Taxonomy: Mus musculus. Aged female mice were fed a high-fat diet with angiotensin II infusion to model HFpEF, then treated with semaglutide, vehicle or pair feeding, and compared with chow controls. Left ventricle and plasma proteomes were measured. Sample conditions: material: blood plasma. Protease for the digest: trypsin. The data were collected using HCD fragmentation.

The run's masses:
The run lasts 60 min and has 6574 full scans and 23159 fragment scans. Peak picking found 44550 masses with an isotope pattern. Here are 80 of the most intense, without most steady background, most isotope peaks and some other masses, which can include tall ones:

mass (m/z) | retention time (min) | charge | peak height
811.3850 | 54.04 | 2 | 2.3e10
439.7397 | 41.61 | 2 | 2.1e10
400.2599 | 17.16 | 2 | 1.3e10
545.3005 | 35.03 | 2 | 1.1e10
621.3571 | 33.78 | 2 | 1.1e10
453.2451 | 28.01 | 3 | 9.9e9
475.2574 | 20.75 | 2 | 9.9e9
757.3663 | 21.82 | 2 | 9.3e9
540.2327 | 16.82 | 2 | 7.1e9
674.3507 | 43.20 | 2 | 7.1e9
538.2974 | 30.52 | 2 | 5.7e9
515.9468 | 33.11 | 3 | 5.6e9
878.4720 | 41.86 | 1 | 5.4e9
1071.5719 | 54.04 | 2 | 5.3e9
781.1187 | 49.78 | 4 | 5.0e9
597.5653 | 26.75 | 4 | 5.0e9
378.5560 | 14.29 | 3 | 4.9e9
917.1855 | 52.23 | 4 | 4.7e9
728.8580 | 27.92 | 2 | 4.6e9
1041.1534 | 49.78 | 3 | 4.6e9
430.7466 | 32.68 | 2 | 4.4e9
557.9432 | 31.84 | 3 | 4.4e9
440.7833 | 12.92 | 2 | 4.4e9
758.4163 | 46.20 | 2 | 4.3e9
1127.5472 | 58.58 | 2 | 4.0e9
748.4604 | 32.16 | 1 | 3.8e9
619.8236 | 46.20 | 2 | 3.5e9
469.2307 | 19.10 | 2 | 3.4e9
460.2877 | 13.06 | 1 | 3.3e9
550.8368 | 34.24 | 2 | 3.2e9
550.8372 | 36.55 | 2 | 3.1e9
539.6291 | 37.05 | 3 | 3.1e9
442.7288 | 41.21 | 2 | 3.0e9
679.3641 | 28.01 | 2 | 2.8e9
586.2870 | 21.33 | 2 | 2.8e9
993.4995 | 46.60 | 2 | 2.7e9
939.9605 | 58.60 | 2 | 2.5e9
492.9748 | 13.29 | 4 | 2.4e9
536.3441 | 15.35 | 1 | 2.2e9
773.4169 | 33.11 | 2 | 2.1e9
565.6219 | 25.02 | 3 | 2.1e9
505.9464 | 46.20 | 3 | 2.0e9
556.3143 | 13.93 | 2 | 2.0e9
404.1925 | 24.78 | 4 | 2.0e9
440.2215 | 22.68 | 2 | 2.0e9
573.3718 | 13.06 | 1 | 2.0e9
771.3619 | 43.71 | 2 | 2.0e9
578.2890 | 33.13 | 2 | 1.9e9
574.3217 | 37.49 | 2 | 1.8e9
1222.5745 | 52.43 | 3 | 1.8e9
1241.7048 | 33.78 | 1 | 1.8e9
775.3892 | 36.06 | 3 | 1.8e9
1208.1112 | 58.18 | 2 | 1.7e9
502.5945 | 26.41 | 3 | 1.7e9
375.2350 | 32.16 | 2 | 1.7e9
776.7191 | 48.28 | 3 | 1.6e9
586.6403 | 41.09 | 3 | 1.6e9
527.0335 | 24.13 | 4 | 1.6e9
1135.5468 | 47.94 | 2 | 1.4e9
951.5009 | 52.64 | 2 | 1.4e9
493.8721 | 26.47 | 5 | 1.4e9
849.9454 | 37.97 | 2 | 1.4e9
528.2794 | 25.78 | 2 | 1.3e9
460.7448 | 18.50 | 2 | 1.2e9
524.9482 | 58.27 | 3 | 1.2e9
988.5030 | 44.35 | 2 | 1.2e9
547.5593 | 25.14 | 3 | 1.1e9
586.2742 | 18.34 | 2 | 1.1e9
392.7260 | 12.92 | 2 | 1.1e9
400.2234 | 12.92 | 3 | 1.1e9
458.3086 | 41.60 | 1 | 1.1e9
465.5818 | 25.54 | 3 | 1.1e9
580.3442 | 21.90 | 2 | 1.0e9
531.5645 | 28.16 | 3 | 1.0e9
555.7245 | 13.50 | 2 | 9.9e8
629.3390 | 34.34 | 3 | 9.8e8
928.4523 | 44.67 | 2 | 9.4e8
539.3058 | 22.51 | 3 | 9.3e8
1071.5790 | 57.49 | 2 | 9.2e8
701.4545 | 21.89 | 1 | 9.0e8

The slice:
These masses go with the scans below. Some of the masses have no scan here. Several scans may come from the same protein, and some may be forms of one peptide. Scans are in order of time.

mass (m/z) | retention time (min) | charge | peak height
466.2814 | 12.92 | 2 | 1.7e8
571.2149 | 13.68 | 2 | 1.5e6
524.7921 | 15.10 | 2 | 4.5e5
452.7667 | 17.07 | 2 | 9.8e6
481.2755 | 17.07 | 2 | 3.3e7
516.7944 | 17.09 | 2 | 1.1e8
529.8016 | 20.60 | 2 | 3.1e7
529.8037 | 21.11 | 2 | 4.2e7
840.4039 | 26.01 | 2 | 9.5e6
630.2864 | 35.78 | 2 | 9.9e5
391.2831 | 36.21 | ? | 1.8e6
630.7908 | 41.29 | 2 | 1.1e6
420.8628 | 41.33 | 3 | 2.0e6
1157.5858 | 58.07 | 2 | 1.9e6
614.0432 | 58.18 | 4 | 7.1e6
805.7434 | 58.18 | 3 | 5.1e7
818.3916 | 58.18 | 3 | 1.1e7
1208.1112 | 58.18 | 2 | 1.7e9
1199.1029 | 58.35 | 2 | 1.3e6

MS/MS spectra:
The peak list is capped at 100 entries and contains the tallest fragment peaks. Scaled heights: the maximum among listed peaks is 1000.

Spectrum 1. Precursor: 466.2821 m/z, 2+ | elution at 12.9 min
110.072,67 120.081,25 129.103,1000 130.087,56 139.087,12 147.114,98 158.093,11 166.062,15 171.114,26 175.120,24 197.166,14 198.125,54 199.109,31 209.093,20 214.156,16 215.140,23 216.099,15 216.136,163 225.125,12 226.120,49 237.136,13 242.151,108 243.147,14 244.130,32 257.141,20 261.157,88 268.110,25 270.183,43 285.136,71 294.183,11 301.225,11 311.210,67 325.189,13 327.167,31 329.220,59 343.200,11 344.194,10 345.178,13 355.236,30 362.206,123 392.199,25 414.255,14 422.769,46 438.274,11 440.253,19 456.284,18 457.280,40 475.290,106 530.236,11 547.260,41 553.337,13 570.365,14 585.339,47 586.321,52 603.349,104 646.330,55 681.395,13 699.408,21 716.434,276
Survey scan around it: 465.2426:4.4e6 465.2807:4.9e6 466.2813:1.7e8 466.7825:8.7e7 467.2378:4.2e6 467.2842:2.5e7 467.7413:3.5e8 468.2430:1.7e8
What each peak is:
y1	147.114
y2	261.157
y3	362.206
y4	475.290
y5	603.349
y6	716.434
y7^2	422.769
b2	216.136
b3	329.220
b4	457.280
b5	570.365
y1-H2O	129.103
y1-NH3	130.087
y2-H2O	243.147
y2-NH3	244.130
y3-H2O	344.194
y3-NH3	345.178
y5-H2O	585.339
y5-NH3	586.321
y6-NH3	699.408
y7-NH3^2	414.255
b2-H2O	198.125
b2-NH3	199.109
b3-H2O	311.210
b4-NH3	440.253
b5-NH3	553.337
a3	301.225
int. LQ-CO	214.156
int. LT	215.140
int. TN	216.099
int. LQ	242.151
int. QLT-H2O	325.189
int. QLT	343.200
int. LQL	355.236
int. LQLT	456.284
Potential peptides:
- SKLQLTNK (99%)
Protein: Mannose-binding protein A (Mbl1, P39039)

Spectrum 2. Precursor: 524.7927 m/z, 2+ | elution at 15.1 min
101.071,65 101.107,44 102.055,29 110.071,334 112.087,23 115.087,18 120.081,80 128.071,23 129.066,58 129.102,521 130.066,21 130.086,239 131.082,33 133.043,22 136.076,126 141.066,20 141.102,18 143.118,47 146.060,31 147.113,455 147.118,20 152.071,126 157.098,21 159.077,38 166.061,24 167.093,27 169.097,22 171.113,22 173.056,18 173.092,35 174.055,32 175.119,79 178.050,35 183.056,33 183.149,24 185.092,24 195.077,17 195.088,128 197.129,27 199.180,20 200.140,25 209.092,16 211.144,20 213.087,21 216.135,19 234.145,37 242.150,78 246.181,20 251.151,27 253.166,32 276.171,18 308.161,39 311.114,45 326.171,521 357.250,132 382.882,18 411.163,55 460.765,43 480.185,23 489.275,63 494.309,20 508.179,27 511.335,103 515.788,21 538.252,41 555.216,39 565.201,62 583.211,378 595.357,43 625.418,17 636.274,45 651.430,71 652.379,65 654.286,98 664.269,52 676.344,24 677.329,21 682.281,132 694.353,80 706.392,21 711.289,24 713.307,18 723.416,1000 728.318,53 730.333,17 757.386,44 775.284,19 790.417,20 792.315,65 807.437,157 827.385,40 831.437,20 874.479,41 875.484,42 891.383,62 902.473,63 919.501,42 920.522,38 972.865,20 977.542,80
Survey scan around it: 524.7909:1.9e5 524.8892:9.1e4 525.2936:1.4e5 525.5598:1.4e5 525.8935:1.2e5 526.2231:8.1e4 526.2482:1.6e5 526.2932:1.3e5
What each peak is: nothing assigned
Potential peptides: unassigned

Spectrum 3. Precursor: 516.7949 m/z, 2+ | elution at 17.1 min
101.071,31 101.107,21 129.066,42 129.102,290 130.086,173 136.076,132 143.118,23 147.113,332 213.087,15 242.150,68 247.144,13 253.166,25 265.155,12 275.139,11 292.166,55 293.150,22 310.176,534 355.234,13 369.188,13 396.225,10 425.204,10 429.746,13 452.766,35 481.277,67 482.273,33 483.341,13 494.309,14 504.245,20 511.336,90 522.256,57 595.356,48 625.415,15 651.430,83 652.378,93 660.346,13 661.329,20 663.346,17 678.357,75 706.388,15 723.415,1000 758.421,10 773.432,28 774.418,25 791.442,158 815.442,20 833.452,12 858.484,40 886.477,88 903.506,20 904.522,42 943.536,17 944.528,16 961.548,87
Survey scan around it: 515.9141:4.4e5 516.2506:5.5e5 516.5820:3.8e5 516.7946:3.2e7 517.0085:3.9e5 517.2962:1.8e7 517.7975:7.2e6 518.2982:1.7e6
What each peak is:
y1	147.113
y2	310.176
y3	425.204
y4	522.256
y5	678.357
y6	791.442
y6^2	396.225
y7	904.522
y7^2	452.766
y8	961.548
y8^2	481.277
b2	129.066
b3	242.150
b4	355.234
b5	511.336
b7	723.415
b8	886.477
y1-H2O	129.102
y1-NH3	130.086
y2-H2O	292.166
y2-NH3	293.150
y4-H2O	504.245
y5-H2O	660.346
y5-NH3	661.329
y6-H2O	773.432
y6-NH3	774.418
y8-H2O	943.536
y8-NH3	944.528
b5-NH3	494.309
b7-NH3	706.388
a2	101.071
a5	483.341
a8	858.484
int. PD	213.087
int. RPD	369.188
int. LRPD	482.273
K immonium	101.107
Y immonium	136.076
Potential peptides:
- AGLLRPDYK (99%)
Protein: N-acetylmuramoyl-L-alanine amidase (Pglyrp2, Q8VCS0)

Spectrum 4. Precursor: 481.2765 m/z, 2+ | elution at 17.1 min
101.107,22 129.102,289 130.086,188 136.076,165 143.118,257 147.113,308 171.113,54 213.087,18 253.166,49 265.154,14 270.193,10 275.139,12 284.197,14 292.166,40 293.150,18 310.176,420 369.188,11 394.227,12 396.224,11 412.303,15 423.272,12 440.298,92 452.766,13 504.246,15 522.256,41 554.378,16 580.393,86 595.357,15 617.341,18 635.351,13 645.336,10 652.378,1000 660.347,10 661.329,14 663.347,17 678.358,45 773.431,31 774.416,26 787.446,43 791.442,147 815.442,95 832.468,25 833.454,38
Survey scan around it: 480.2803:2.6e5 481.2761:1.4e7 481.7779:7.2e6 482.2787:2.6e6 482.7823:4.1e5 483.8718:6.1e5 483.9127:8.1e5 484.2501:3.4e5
Against scan 3, the neutral mass is about 71.04 Da lighter. The two peak together, so the shorter may have broken off the longer in the ion source. Shared peaks include scan 3's y1, y2, y4, y5, y6, y6^2 and y7^2. Moved by the same mass: scan 3's b3 to 171.113 (b2 here), b4 to 284.197 (b3 here), b5 to 440.298 (b4 here), b7 to 652.378 (b6 here), b8 to 815.442 (b7 here).
What each peak is:
y1	147.113
y2	310.176
y4	522.256
y5	678.358
y6	791.442
y6^2	396.224
y7^2	452.766
b2	171.113
b3	284.197
b4	440.298
b6	652.378
b7	815.442
y1-H2O	129.102
y1-NH3	130.086
y2-H2O	292.166
y2-NH3	293.150
y4-H2O	504.246
y5-H2O	660.347
y5-NH3	661.329
y6-H2O	773.431
y6-NH3	774.416
b4-NH3	423.272
b6-NH3	635.351
a2	143.118
a4	412.303
a7	787.446
int. PD	213.087
int. LR	270.193
int. RPD	369.188
K immonium	101.107
Y immonium	136.076
Potential peptides:
- GLLRPDYK (99%)
Protein: N-acetylmuramoyl-L-alanine amidase (Pglyrp2, Q8VCS0)

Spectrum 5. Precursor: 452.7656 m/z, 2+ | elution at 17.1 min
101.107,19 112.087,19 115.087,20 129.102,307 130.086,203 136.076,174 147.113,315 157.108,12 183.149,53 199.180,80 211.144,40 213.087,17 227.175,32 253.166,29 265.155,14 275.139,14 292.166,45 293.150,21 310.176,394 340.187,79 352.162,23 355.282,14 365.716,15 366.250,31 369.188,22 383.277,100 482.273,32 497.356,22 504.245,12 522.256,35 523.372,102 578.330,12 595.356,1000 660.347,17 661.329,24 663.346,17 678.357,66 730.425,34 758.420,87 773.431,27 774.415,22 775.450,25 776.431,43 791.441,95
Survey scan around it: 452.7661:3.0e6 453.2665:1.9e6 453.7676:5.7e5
Relative to scan 4, the neutral mass is about 57.02 Da lighter. The two peak together, so the shorter may have broken off the longer in the ion source. Recurring here: scan 4's y1, y2, y4, y5 and y6. Moved by the same mass: that scan's b3 to 227.175 (b2 here), b4 to 383.277 (b3 here), b6 to 595.356 (b5 here), b7 to 758.420 (b6 here).
What each peak is:
y1	147.113
y2	310.176
y4	522.256
y5	678.357
y6	791.441
b2	227.175
b3	383.277
b5	595.356
b6	758.420
y1-H2O	129.102
y1-NH3	130.086
y2-H2O	292.166
y2-NH3	293.150
y4-H2O	504.245
y5-H2O	660.347
y5-NH3	661.329
y6-H2O	773.431
y6-NH3	774.415
b3-NH3	366.250
b5-NH3	578.330
a2	199.180
a3	355.282
a6	730.425
int. PD	213.087
int. RPD	369.188
int. LRPD	482.273
K immonium	101.107
R-NH3 immonium	112.087
Y immonium	136.076
Potential peptides:
- LLRPDYK (99%)
Protein: N-acetylmuramoyl-L-alanine amidase (Pglyrp2, Q8VCS0)

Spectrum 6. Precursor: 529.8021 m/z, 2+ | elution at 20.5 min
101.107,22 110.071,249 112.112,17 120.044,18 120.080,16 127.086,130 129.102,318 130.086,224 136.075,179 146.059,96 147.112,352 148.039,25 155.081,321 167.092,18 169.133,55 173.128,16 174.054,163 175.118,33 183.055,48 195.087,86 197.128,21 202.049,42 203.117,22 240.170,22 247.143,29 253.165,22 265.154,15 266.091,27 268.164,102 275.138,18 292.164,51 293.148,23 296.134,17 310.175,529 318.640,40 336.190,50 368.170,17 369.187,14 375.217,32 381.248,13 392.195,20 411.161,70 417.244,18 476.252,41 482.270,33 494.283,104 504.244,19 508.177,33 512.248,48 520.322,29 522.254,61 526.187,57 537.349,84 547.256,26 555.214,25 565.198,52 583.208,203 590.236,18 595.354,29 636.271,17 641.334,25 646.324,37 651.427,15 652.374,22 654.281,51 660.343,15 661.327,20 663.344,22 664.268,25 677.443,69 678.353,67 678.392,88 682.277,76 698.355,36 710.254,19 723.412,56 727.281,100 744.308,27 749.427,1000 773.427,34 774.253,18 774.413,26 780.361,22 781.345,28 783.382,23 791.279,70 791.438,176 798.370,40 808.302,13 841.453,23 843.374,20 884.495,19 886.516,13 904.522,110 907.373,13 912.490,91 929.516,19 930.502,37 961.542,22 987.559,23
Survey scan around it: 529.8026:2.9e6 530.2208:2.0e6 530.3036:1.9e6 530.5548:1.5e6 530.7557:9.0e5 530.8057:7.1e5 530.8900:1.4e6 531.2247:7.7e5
Against scan 3, the neutral mass is about 26.01 Da heavier. The peaks in common include scan 3's y1, y2, y4, y5, y6, y7 and y8. Shifted by that mass: that scan's b2 to 155.081, b3 to 268.164, b4 to 381.248, b5 to 537.349, b7 to 749.427.
What each peak is:
y1	147.112
y2	310.175
y4	522.254
y5	678.353
y6	791.438
y7	904.522
y8	961.542
b2	155.081
b3	268.164
b4	381.248
b5	537.349
b7	749.427
b7^2	375.217
b8	912.490
y1-H2O	129.102
y1-NH3	130.086
y2-H2O	292.164
y2-NH3	293.148
y4-H2O	504.244
y5-H2O	660.343
y5-NH3	661.327
y6-H2O	773.427
y6-NH3	774.413
y7-H2O	886.516
b5-NH3	520.322
a2	127.086
a3	240.170
a8	884.495
int. RPD	369.187
int. LRPD	482.270
K immonium	101.107
Y immonium	136.075
Potential peptides:
- (+26.02)-AGLLRPDYK (75%)
- other (25%)
Protein: N-acetylmuramoyl-L-alanine amidase (Pglyrp2, Q8VCS0), if the peptide is right

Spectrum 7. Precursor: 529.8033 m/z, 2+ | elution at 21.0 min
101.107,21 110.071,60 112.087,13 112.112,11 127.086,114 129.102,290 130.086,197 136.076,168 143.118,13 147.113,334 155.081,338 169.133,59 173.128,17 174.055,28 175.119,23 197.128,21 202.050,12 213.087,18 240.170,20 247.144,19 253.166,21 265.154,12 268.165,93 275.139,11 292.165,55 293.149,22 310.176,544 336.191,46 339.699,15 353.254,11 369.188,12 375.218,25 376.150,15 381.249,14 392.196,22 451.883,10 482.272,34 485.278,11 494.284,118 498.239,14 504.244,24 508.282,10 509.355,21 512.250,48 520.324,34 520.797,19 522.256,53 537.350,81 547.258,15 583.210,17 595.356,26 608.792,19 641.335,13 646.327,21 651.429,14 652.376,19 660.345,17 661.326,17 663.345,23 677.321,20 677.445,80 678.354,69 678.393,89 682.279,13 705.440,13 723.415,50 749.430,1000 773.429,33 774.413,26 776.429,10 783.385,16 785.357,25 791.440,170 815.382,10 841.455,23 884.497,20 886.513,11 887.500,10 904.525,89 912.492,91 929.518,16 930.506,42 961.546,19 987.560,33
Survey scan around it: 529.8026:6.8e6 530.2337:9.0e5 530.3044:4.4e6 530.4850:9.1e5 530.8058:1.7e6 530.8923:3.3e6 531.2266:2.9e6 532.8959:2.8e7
Against scan 3, this peptide measures about 26.02 Da heavier. Recurring here: that scan's y1, y2, y4, y5, y6, y7 and y8. Moved by the same mass: scan 3's b2 to 155.081, b3 to 268.165, b4 to 381.249, b5 to 537.350, b7 to 749.430.
What each peak is:
y1	147.113
y2	310.176
y4	522.256
y5	678.354
y6	791.440
y7	904.525
y8	961.546
b2	155.081
b3	268.165
b4	381.249
b5	537.350
b7	749.430
b7^2	375.218
b8	912.492
y1-H2O	129.102
y1-NH3	130.086
y2-H2O	292.165
y2-NH3	293.149
y4-H2O	504.244
y5-H2O	660.345
y5-NH3	661.326
y6-H2O	773.429
y6-NH3	774.413
y7-H2O	886.513
y7-NH3	887.500
b5-NH3	520.324
a2	127.086
a3	240.170
a4	353.254
a5	509.355
a8	884.497
prec-H2O^2	520.797
int. PD	213.087
int. RPD	369.188
int. PDY	376.150
int. LRPD	482.272
K immonium	101.107
R-NH3 immonium	112.087
Y immonium	136.076
Potential peptides:
- (+26.02)-AGLLRPDYK (75%)
- other (25%)
Protein: N-acetylmuramoyl-L-alanine amidase (Pglyrp2, Q8VCS0), if the peptide is right

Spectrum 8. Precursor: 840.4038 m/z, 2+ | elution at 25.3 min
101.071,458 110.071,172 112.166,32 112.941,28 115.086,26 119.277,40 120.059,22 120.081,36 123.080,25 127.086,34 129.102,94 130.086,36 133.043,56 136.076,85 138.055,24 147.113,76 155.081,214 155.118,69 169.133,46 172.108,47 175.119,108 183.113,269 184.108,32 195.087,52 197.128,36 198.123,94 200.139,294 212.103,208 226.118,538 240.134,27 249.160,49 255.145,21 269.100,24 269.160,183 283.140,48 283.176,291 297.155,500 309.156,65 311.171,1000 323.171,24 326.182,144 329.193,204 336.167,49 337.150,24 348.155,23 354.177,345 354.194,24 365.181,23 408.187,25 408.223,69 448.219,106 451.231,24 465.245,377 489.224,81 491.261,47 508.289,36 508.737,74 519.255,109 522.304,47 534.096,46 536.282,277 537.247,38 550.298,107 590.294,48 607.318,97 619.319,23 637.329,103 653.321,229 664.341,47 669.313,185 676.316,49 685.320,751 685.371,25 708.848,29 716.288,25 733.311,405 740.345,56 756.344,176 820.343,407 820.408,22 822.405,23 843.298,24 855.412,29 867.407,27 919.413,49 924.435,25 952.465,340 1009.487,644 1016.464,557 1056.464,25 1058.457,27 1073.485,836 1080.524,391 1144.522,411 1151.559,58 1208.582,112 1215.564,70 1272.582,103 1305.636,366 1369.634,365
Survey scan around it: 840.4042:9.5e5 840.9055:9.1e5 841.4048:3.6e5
What each peak is: nothing assigned
Potential peptides: not identified

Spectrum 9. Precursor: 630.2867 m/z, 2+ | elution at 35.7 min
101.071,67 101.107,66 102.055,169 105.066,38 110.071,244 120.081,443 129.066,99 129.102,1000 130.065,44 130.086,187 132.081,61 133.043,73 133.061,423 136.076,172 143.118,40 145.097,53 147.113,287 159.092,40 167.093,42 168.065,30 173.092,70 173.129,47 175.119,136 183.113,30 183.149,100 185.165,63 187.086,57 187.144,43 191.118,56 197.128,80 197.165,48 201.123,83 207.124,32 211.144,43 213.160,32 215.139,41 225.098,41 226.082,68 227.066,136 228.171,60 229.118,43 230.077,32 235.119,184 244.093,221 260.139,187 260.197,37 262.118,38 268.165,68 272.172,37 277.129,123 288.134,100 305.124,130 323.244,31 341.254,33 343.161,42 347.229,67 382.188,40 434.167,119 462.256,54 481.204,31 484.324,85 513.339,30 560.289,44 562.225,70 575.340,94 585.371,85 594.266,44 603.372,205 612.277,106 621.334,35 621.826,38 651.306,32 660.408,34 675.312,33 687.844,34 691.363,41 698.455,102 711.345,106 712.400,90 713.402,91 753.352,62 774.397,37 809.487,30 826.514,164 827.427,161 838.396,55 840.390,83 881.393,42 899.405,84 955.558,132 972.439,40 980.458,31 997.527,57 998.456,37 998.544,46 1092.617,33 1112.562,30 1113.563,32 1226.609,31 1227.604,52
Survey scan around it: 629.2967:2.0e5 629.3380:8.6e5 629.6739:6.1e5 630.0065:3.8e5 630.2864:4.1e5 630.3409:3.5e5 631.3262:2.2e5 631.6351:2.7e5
What each peak is:
y1	133.061
y8	972.439
b2	288.134
b7	899.405
y2-H2O	244.093
y3-H2O	343.161
b5-H2O	651.306
b7-H2O	881.393
b8-H2O	980.458
a2	260.139
int. PHF	382.188
int. PHFTE	612.277
int. PHFTEV	711.345
E immonium	102.055
H immonium	110.071
F immonium	120.081
W immonium	159.092
Potential peptides:
- TWPHFTEVEN (90%)
Protein: N-acetylmuramoyl-L-alanine amidase (Pglyrp2, Q8VCS0)
Probable co-eluting peptide: KVITAFNDGLNHLDSLK, charge 3, m/z 629.01; its peaks: y1 147.113, b2 228.171, y2 260.197, b3 341.254, y3 347.229, y4 462.256, b5 513.339, y5 575.340, b6 660.408, y6 712.400

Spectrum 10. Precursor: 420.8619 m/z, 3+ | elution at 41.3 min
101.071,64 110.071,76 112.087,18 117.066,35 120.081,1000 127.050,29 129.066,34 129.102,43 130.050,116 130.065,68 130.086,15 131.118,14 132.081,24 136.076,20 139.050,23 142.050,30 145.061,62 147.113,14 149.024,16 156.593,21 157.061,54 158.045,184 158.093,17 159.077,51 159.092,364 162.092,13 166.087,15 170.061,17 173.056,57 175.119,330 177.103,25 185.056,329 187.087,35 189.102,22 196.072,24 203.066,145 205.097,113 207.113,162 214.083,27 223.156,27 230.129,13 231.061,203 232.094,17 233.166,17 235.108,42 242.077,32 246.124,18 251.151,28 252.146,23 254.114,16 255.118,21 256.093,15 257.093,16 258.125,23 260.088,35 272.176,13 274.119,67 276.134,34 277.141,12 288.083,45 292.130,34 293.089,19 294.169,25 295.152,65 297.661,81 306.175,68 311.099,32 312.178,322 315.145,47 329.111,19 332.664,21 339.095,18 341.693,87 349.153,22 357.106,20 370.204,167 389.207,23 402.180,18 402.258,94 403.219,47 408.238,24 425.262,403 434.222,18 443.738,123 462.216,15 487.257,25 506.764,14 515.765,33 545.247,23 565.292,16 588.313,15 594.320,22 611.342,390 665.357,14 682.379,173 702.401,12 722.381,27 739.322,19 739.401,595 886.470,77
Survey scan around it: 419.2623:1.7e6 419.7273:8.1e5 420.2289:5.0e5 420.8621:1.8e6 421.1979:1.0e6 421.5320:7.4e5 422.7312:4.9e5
What each peak is:
y1	175.119
y2	312.178
y2^2	156.593
y3	425.262
y4	611.342
y4^2	306.175
y5	682.379
y5^2	341.693
y6	739.401
y6^2	370.204
y7	886.470
y7^2	443.738
y8^2	487.257
y9^2	515.765
b2	231.061
b3	288.083
y1-NH3	158.093
y2-H2O	294.169
y2-NH3	295.152
y3-NH3	408.238
y4-NH3	594.320
y4-NH3^2	297.661
y5-NH3	665.357
y6-NH3	722.381
y9-H2O^2	506.764
b4-H2O	357.106
a2	203.066
a3	260.088
int. GA-CO	101.071
int. GS-CO	117.066
int. GS-H2O	127.050
int. GA	129.066
int. GS	145.061
int. DG	173.056
int. FG-CO	177.103
int. FG	205.097
int. SF-CO	207.113
int. LH-CO	223.156
int. AW-CO	230.129
int. SF	235.108
int. LH	251.151
int. AW	258.125
int. GSF-H2O	274.119
int. FGA	276.134
int. GSF	292.130
int. GAW	315.145
int. GSFG	349.153
int. FGAW	462.216
H immonium	110.071
R-NH3 immonium	112.087
F immonium	120.081
W immonium	159.092
Potential peptides:
- N(+0.98)DGSFGAWLHR (98%)
Protein: Complement C4-B (C4b, P01029)

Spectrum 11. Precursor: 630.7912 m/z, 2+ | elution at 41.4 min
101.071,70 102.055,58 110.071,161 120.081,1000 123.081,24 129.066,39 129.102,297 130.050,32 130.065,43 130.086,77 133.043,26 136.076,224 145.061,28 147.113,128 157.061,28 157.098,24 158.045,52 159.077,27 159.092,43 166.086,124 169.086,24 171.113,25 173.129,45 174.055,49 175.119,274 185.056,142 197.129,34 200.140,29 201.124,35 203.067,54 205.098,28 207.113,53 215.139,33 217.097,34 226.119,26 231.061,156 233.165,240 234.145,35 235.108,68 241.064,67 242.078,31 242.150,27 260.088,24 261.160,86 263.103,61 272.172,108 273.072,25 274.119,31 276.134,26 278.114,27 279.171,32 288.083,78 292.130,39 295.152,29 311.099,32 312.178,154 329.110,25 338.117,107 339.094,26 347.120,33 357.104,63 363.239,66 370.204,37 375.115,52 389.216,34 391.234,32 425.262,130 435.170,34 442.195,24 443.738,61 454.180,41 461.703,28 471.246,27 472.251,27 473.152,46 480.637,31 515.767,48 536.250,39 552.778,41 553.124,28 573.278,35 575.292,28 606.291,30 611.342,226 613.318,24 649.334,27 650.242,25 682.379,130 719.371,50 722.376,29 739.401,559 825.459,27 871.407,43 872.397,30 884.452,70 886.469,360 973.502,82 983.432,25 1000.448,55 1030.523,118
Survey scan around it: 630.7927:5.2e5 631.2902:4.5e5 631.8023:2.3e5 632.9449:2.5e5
Same neutral mass as scan 10, at another charge and at about the same time. Recurring here: that scan's y3, y4, y5, y6, y6^2, y7, y7^2 and y9^2.
What each peak is:
y1	175.119
y2	312.178
y3	425.262
y4	611.342
y5	682.379
y6	739.401
y6^2	370.204
y7	886.469
y7^2	443.738
y8	973.502
y9	1030.523
y9^2	515.767
y10^2	573.278
b2	231.061
b3	288.083
b4	375.115
b7	650.242
y2-NH3	295.152
y6-NH3	722.376
b4-H2O	357.104
a2	203.067
a3	260.088
a4	347.120
int. GA-CO	101.071
int. GA	129.066
int. GS	145.061
int. FG	205.098
int. SF-CO	207.113
int. SF-H2O	217.097
int. SF	235.108
int. GSF-H2O	274.119
int. FGA	276.134
int. GSF	292.130
H immonium	110.071
F immonium	120.081
W immonium	159.092
Potential peptides:
- N(+0.98)DGSFGAWLHR (99%)
Protein: Complement C4-B (C4b, P01029)

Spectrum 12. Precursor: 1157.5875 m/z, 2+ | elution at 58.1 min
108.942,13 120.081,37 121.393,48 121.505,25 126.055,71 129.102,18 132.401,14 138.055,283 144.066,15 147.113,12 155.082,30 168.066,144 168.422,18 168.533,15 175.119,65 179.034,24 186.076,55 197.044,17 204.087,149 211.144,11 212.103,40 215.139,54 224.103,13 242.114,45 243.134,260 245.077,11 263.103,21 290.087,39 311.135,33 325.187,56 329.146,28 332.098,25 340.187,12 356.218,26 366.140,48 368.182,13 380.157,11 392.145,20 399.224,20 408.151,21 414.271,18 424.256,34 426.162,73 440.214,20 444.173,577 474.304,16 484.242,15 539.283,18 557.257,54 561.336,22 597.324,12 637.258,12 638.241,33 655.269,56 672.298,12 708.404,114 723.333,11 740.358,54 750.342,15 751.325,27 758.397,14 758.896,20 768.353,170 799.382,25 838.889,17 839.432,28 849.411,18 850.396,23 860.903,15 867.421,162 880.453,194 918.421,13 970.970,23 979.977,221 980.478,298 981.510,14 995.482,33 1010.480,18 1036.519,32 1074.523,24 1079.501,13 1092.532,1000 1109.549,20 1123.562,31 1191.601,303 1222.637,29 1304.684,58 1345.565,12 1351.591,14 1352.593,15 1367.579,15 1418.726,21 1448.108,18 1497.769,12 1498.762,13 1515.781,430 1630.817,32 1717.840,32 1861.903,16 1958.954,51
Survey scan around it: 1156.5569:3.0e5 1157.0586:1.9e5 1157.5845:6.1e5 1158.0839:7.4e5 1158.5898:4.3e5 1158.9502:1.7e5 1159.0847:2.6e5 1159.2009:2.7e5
What each peak is:
y1	175.119
y4	474.304
y5	561.336
y6	708.404
y8	880.453
y9	995.482
y10	1092.532
y11	1191.601
y12	1304.684
y13	1418.726
y14	1515.781
y14^2	758.397
y15	1630.817
y16	1717.840
y18	1861.903
y19	1958.954
y19^2	979.977
y20^2	1036.519
b2	243.134
b3	356.218
b6	597.324
b8	799.382
b10	1010.480
b11	1123.562
b12	1222.637
y10-H2O	1074.523
y14-H2O	1497.769
y14-NH3	1498.762
y19-H2O^2	970.970
a2	215.139
int. PG	155.082
int. IP	211.144
int. PN	212.103
int. PGS-H2O	224.103
int. PGS	242.114
int. DF	263.103
int. PNI	325.187
int. PGSS	329.146
int. EIP	340.187
int. PNIV	424.256
int. DPNI	440.214
int. PGSSD	444.173
F immonium	120.081
y14^2 iso1	758.896
y19^2 iso1	980.478
Potential peptides:
- LEIPGSSDPNIVPDGDFSSLVR (99%)
Protein: Complement C4-B (C4b, P01029)

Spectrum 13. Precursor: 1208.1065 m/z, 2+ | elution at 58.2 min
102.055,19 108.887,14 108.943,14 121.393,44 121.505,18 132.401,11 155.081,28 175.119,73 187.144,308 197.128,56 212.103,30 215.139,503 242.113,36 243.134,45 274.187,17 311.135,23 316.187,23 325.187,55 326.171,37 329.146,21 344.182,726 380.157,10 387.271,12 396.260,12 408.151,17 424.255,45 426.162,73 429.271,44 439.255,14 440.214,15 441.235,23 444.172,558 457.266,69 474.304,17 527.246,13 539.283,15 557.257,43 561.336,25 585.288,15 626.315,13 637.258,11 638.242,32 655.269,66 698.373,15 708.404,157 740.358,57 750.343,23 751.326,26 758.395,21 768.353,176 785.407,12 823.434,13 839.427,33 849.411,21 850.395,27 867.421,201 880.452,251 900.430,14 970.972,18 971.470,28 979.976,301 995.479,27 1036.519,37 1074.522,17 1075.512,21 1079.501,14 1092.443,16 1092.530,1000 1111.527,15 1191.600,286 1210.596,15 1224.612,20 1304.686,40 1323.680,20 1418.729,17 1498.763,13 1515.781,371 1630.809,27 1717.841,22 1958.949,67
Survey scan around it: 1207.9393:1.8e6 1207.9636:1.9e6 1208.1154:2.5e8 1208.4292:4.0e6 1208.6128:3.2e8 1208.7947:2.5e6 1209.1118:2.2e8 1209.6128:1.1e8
Against scan 12, this peptide measures about 101.04 Da heavier. The peaks in common include that scan's y13, y14, y14^2, y15, y16, y19, y19^2 and y20^2. Moved by the same mass: scan 12's b2 to 344.182 (b3 here), b3 to 457.266 (b4 here), b6 to 698.373 (b7 here), b8 to 900.430 (b9 here), b10 to 1111.527 (b11 here).
What each peak is:
y1	175.119
y2	274.187
y3	387.271
y4	474.304
y5	561.336
y6	708.404
y7	823.434
y8	880.452
y9	995.479
y10	1092.530
y11	1191.600
y12	1304.686
y13	1418.729
y14	1515.781
y14^2	758.395
y15	1630.809
y16	1717.841
y19	1958.949
y19^2	979.976
y20^2	1036.519
b2	215.139
b3	344.182
b4	457.266
b7	698.373
b8	785.407
b9	900.430
b11	1111.527
b12	1224.612
b13	1323.680
y10-H2O	1074.522
y10-NH3	1075.512
y14-NH3	1498.763
y19-H2O^2	970.972
y19-NH3^2	971.470
b2-H2O	197.128
b3-H2O	326.171
b4-H2O	439.255
a2	187.144
a3	316.187
a4	429.271
int. PG	155.081
int. PN	212.103
int. PGS	242.113
int. LE	243.134
int. PNI	325.187
int. PGSS	329.146
int. PNIV	424.255
int. DPNI	440.214
int. PGSSD	444.172
E immonium	102.055
Potential peptides:
- TLEIPGSSDPNIVPDGDFSSLVR (99%)
Protein: Complement C4-B (C4b, P01029)

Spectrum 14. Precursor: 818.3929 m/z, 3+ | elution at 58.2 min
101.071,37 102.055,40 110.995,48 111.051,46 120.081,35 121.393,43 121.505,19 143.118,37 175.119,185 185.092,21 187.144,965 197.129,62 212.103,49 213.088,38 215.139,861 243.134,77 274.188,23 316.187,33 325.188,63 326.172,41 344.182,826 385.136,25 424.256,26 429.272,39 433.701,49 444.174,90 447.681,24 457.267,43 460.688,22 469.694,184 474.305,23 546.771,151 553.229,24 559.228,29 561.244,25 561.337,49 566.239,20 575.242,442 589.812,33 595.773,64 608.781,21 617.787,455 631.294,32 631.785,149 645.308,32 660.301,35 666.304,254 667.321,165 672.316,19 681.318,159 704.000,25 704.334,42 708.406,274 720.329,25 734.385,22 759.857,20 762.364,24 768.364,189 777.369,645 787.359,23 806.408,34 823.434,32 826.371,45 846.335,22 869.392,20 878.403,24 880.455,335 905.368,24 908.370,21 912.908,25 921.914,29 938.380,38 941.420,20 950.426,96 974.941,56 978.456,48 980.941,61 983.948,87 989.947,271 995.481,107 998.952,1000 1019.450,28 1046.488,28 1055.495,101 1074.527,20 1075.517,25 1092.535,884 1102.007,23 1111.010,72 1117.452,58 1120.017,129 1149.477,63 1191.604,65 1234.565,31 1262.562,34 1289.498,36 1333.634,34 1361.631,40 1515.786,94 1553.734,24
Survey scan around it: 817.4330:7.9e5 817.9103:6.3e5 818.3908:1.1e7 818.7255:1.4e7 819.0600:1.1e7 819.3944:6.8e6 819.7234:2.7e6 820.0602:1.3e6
Compared with scan 13, this peptide measures about 37.96 Da heavier. Recurring here: that scan's y5, y6, y7, y8, y9, y10, y11 and y14. Shifted by that mass, divided by the ion's charge: that scan's b11 to 1149.477, b12 to 1262.562, b13 to 1361.631, y19^2 to 998.952, y20^2 to 1055.495.
What each peak is:
y1	175.119
y2	274.188
y4	474.305
y5	561.337
y6	708.406
y7	823.434
y8	880.455
y9	995.481
y10	1092.535
y10^2	546.771
y11	1191.604
y14	1515.786
y16^2	878.403
y17^2	921.914
y18^2	950.426
y19^2	998.952
y20^2	1055.495
y20^3	704.000
y21^2	1120.017
b2	215.139
b3	344.182
b4	457.267
b11	1149.477
b12	1262.562
b13	1361.631
y7-NH3	806.408
y9-NH3	978.456
y10-H2O	1074.527
y10-NH3	1075.517
y15-NH3^2	826.371
y16-H2O^2	869.392
y17-H2O^2	912.908
y18-H2O^2	941.420
y19-H2O^2	989.947
y20-H2O^2	1046.488
y21-H2O^2	1111.010
b2-H2O	197.129
b3-H2O	326.172
a2	187.144
a3	316.187
a4	429.272
a13	1333.634
int. PD-CO	185.092
int. PN	212.103
int. PD	213.088
int. LE	243.134
int. PNI	325.188
int. PDGD	385.136
int. PNIV	424.256
E immonium	102.055
F immonium	120.081
y20^3 iso1	704.334
Potential peptides:
- TLEIPGSSDPNIVPDGDFSSLVR and a potassium ion in place of a proton (+37.956 Da), position not fixed by the fragments (90%)
Protein: Complement C4-B (C4b, P01029)

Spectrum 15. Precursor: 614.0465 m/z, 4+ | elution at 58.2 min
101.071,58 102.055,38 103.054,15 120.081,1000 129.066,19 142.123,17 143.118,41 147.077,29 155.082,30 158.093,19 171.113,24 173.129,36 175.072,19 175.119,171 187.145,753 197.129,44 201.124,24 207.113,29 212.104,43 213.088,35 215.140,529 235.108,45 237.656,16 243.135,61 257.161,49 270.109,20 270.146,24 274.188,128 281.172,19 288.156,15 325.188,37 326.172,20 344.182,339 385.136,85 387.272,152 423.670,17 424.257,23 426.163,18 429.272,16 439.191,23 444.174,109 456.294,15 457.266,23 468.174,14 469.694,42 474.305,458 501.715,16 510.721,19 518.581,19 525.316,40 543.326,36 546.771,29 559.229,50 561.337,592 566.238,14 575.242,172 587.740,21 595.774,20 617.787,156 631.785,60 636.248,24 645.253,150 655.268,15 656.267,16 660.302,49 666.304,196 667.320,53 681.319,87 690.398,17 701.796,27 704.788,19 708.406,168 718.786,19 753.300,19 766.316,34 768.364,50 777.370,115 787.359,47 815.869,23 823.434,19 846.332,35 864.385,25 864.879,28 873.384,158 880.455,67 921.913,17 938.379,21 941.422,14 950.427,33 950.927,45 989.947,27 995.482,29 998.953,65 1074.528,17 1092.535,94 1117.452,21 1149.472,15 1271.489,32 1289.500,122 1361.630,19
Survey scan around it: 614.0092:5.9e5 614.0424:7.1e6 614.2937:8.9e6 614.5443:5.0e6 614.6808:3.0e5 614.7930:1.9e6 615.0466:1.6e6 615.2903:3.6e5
Same neutral mass as scan 14, in a different charge state and at about the same time. Recurring here: scan 14's y7, y8, y9, y10, y10^2, y17^2, y18^2 and y19^2.
What each peak is:
y1	175.119
y2	274.188
y3	387.272
y4	474.305
y4^2	237.656
y5	561.337
y5^2	281.172
y6	708.406
y7	823.434
y8	880.455
y9	995.482
y10	1092.535
y10^2	546.771
y17^2	921.913
y18^2	950.427
y19^2	998.953
b2	215.140
b3	344.182
b4	457.266
b13	1361.630
y1-NH3	158.093
y2-NH3	257.161
y4-H2O	456.294
y5-H2O	543.326
y6-H2O	690.398
y10-H2O	1074.528
y18-H2O^2	941.422
y19-H2O^2	989.947
b2-H2O	197.129
b3-H2O	326.172
a2	187.145
a4	429.272
int. SS-CO	147.077
int. PG	155.082
int. SL-CO	173.129
int. SS	175.072
int. SL	201.124
int. FS-CO	207.113
int. PN	212.104
int. PD	213.088
int. FS	235.108
int. LE	243.135
int. PDG	270.109
int. SSL-H2O	270.146
int. SSL	288.156
int. PNI	325.188
int. PDGD	385.136
int. PNIV	424.257
E immonium	102.055
F immonium	120.081
y18^2 iso1	950.927
Potential peptides:
- TLEIPGSSDPNIVPDGDFSSLVR with a potassium ion in place of a proton (+37.956 Da); the site is not settled (90%)
Protein: Complement C4-B (C4b, P01029)

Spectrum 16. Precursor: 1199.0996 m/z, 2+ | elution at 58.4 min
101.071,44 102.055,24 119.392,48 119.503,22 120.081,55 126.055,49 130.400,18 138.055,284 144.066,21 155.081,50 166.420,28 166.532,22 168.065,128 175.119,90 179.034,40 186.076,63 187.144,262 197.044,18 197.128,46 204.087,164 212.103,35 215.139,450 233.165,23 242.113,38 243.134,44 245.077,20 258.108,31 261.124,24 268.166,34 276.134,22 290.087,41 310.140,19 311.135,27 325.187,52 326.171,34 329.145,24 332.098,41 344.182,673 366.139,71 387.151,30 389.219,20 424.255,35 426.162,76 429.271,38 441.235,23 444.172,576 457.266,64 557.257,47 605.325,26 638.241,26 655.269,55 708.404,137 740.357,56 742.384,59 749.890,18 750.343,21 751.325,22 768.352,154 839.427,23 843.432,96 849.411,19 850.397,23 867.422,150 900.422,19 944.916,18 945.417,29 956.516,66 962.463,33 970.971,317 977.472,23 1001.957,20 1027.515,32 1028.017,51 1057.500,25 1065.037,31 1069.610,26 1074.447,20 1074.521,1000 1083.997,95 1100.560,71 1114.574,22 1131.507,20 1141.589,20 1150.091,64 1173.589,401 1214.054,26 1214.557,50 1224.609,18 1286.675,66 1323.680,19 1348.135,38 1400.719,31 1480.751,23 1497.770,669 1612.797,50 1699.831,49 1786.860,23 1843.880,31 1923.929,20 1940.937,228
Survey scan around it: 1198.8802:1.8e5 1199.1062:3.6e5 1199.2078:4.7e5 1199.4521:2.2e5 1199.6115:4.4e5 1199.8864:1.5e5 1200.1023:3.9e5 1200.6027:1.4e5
What each peak is:
y1	175.119
y6	708.404
y9	977.472
y10	1074.521
y11	1173.589
y12	1286.675
y13	1400.719
y14	1497.770
y15	1612.797
y16	1699.831
y17	1786.860
y18	1843.880
y19	1940.937
y19^2	970.971
y20^2	1027.515
b2	215.139
b3	344.182
b4	457.266
b12	1224.609
b13	1323.680
y10-NH3	1057.500
y14-NH3	1480.751
y19-NH3^2	962.463
b2-H2O	197.128
b3-H2O	326.171
a2	187.144
a4	429.271
int. PG	155.081
int. PN	212.103
int. PGS	242.113
int. LE	243.134
int. IPG	268.166
int. PNI	325.187
int. PGSS	329.145
int. SSDP	387.151
int. PNIV	424.255
int. PGSSD	444.172
E immonium	102.055
F immonium	120.081
y20^2 iso1	1028.017
Potential peptides:
- TLEIPGSSDPNIVPD(-18.01)GDFSSLVR (45%)
- TLEIPGSSDPNIVPDGD(-18.01)FSSLVR (45%)
The doubt is over which residue is modified.
Protein: Complement C4-B (C4b, P01029)

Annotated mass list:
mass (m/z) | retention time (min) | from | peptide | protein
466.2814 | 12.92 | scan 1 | SKLQLTNK | Mbl1
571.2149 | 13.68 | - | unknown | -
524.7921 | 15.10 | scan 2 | unknown | -
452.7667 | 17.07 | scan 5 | LLRPDYK | Pglyrp2
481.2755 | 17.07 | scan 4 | GLLRPDYK | Pglyrp2
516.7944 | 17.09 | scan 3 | AGLLRPDYK | Pglyrp2
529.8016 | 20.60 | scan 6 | (+26.02)-AGLLRPDYK (uncertain) | Pglyrp2, if the peptide is right
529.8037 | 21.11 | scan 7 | (+26.02)-AGLLRPDYK (uncertain) | Pglyrp2, if the peptide is right
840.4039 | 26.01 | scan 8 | unknown | -
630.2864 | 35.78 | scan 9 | TWPHFTEVEN | Pglyrp2
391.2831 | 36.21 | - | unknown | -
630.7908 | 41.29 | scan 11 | N(+0.98)DGSFGAWLHR | C4b
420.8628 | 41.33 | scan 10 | N(+0.98)DGSFGAWLHR | C4b
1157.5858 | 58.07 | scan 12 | LEIPGSSDPNIVPDGDFSSLVR | C4b
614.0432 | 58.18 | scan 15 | TLEIPGSSDPNIVPDGDFSSLVR plus a potassium ion in place of a proton (+37.956 Da), site not determined | C4b
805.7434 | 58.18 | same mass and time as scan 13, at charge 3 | TLEIPGSSDPNIVPDGDFSSLVR | C4b
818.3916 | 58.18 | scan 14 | TLEIPGSSDPNIVPDGDFSSLVR and a potassium ion in place of a proton (+37.956 Da), position not fixed by the fragments | C4b
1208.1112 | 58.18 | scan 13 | TLEIPGSSDPNIVPDGDFSSLVR | C4b
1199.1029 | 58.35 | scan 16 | TLEIPGSSDPNIVPD(-18.01)GDFSSLVR (site uncertain) | C4b

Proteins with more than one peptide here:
- Scans 3, 4, 5 and 9: 4 peptides of N-acetylmuramoyl-L-alanine amidase (Pglyrp2, Q8VCS0). These scans cover residues 490-498 and 521-530 of its 530 residues. Scans 6 and 7 may belong here too.
- Scans 10, 11, 12, 13, 14, 15 and 16: 3 peptides of Complement C4-B (C4b, P01029). These scans cover residues 953-975 and 1058-1068 of its 1738 residues.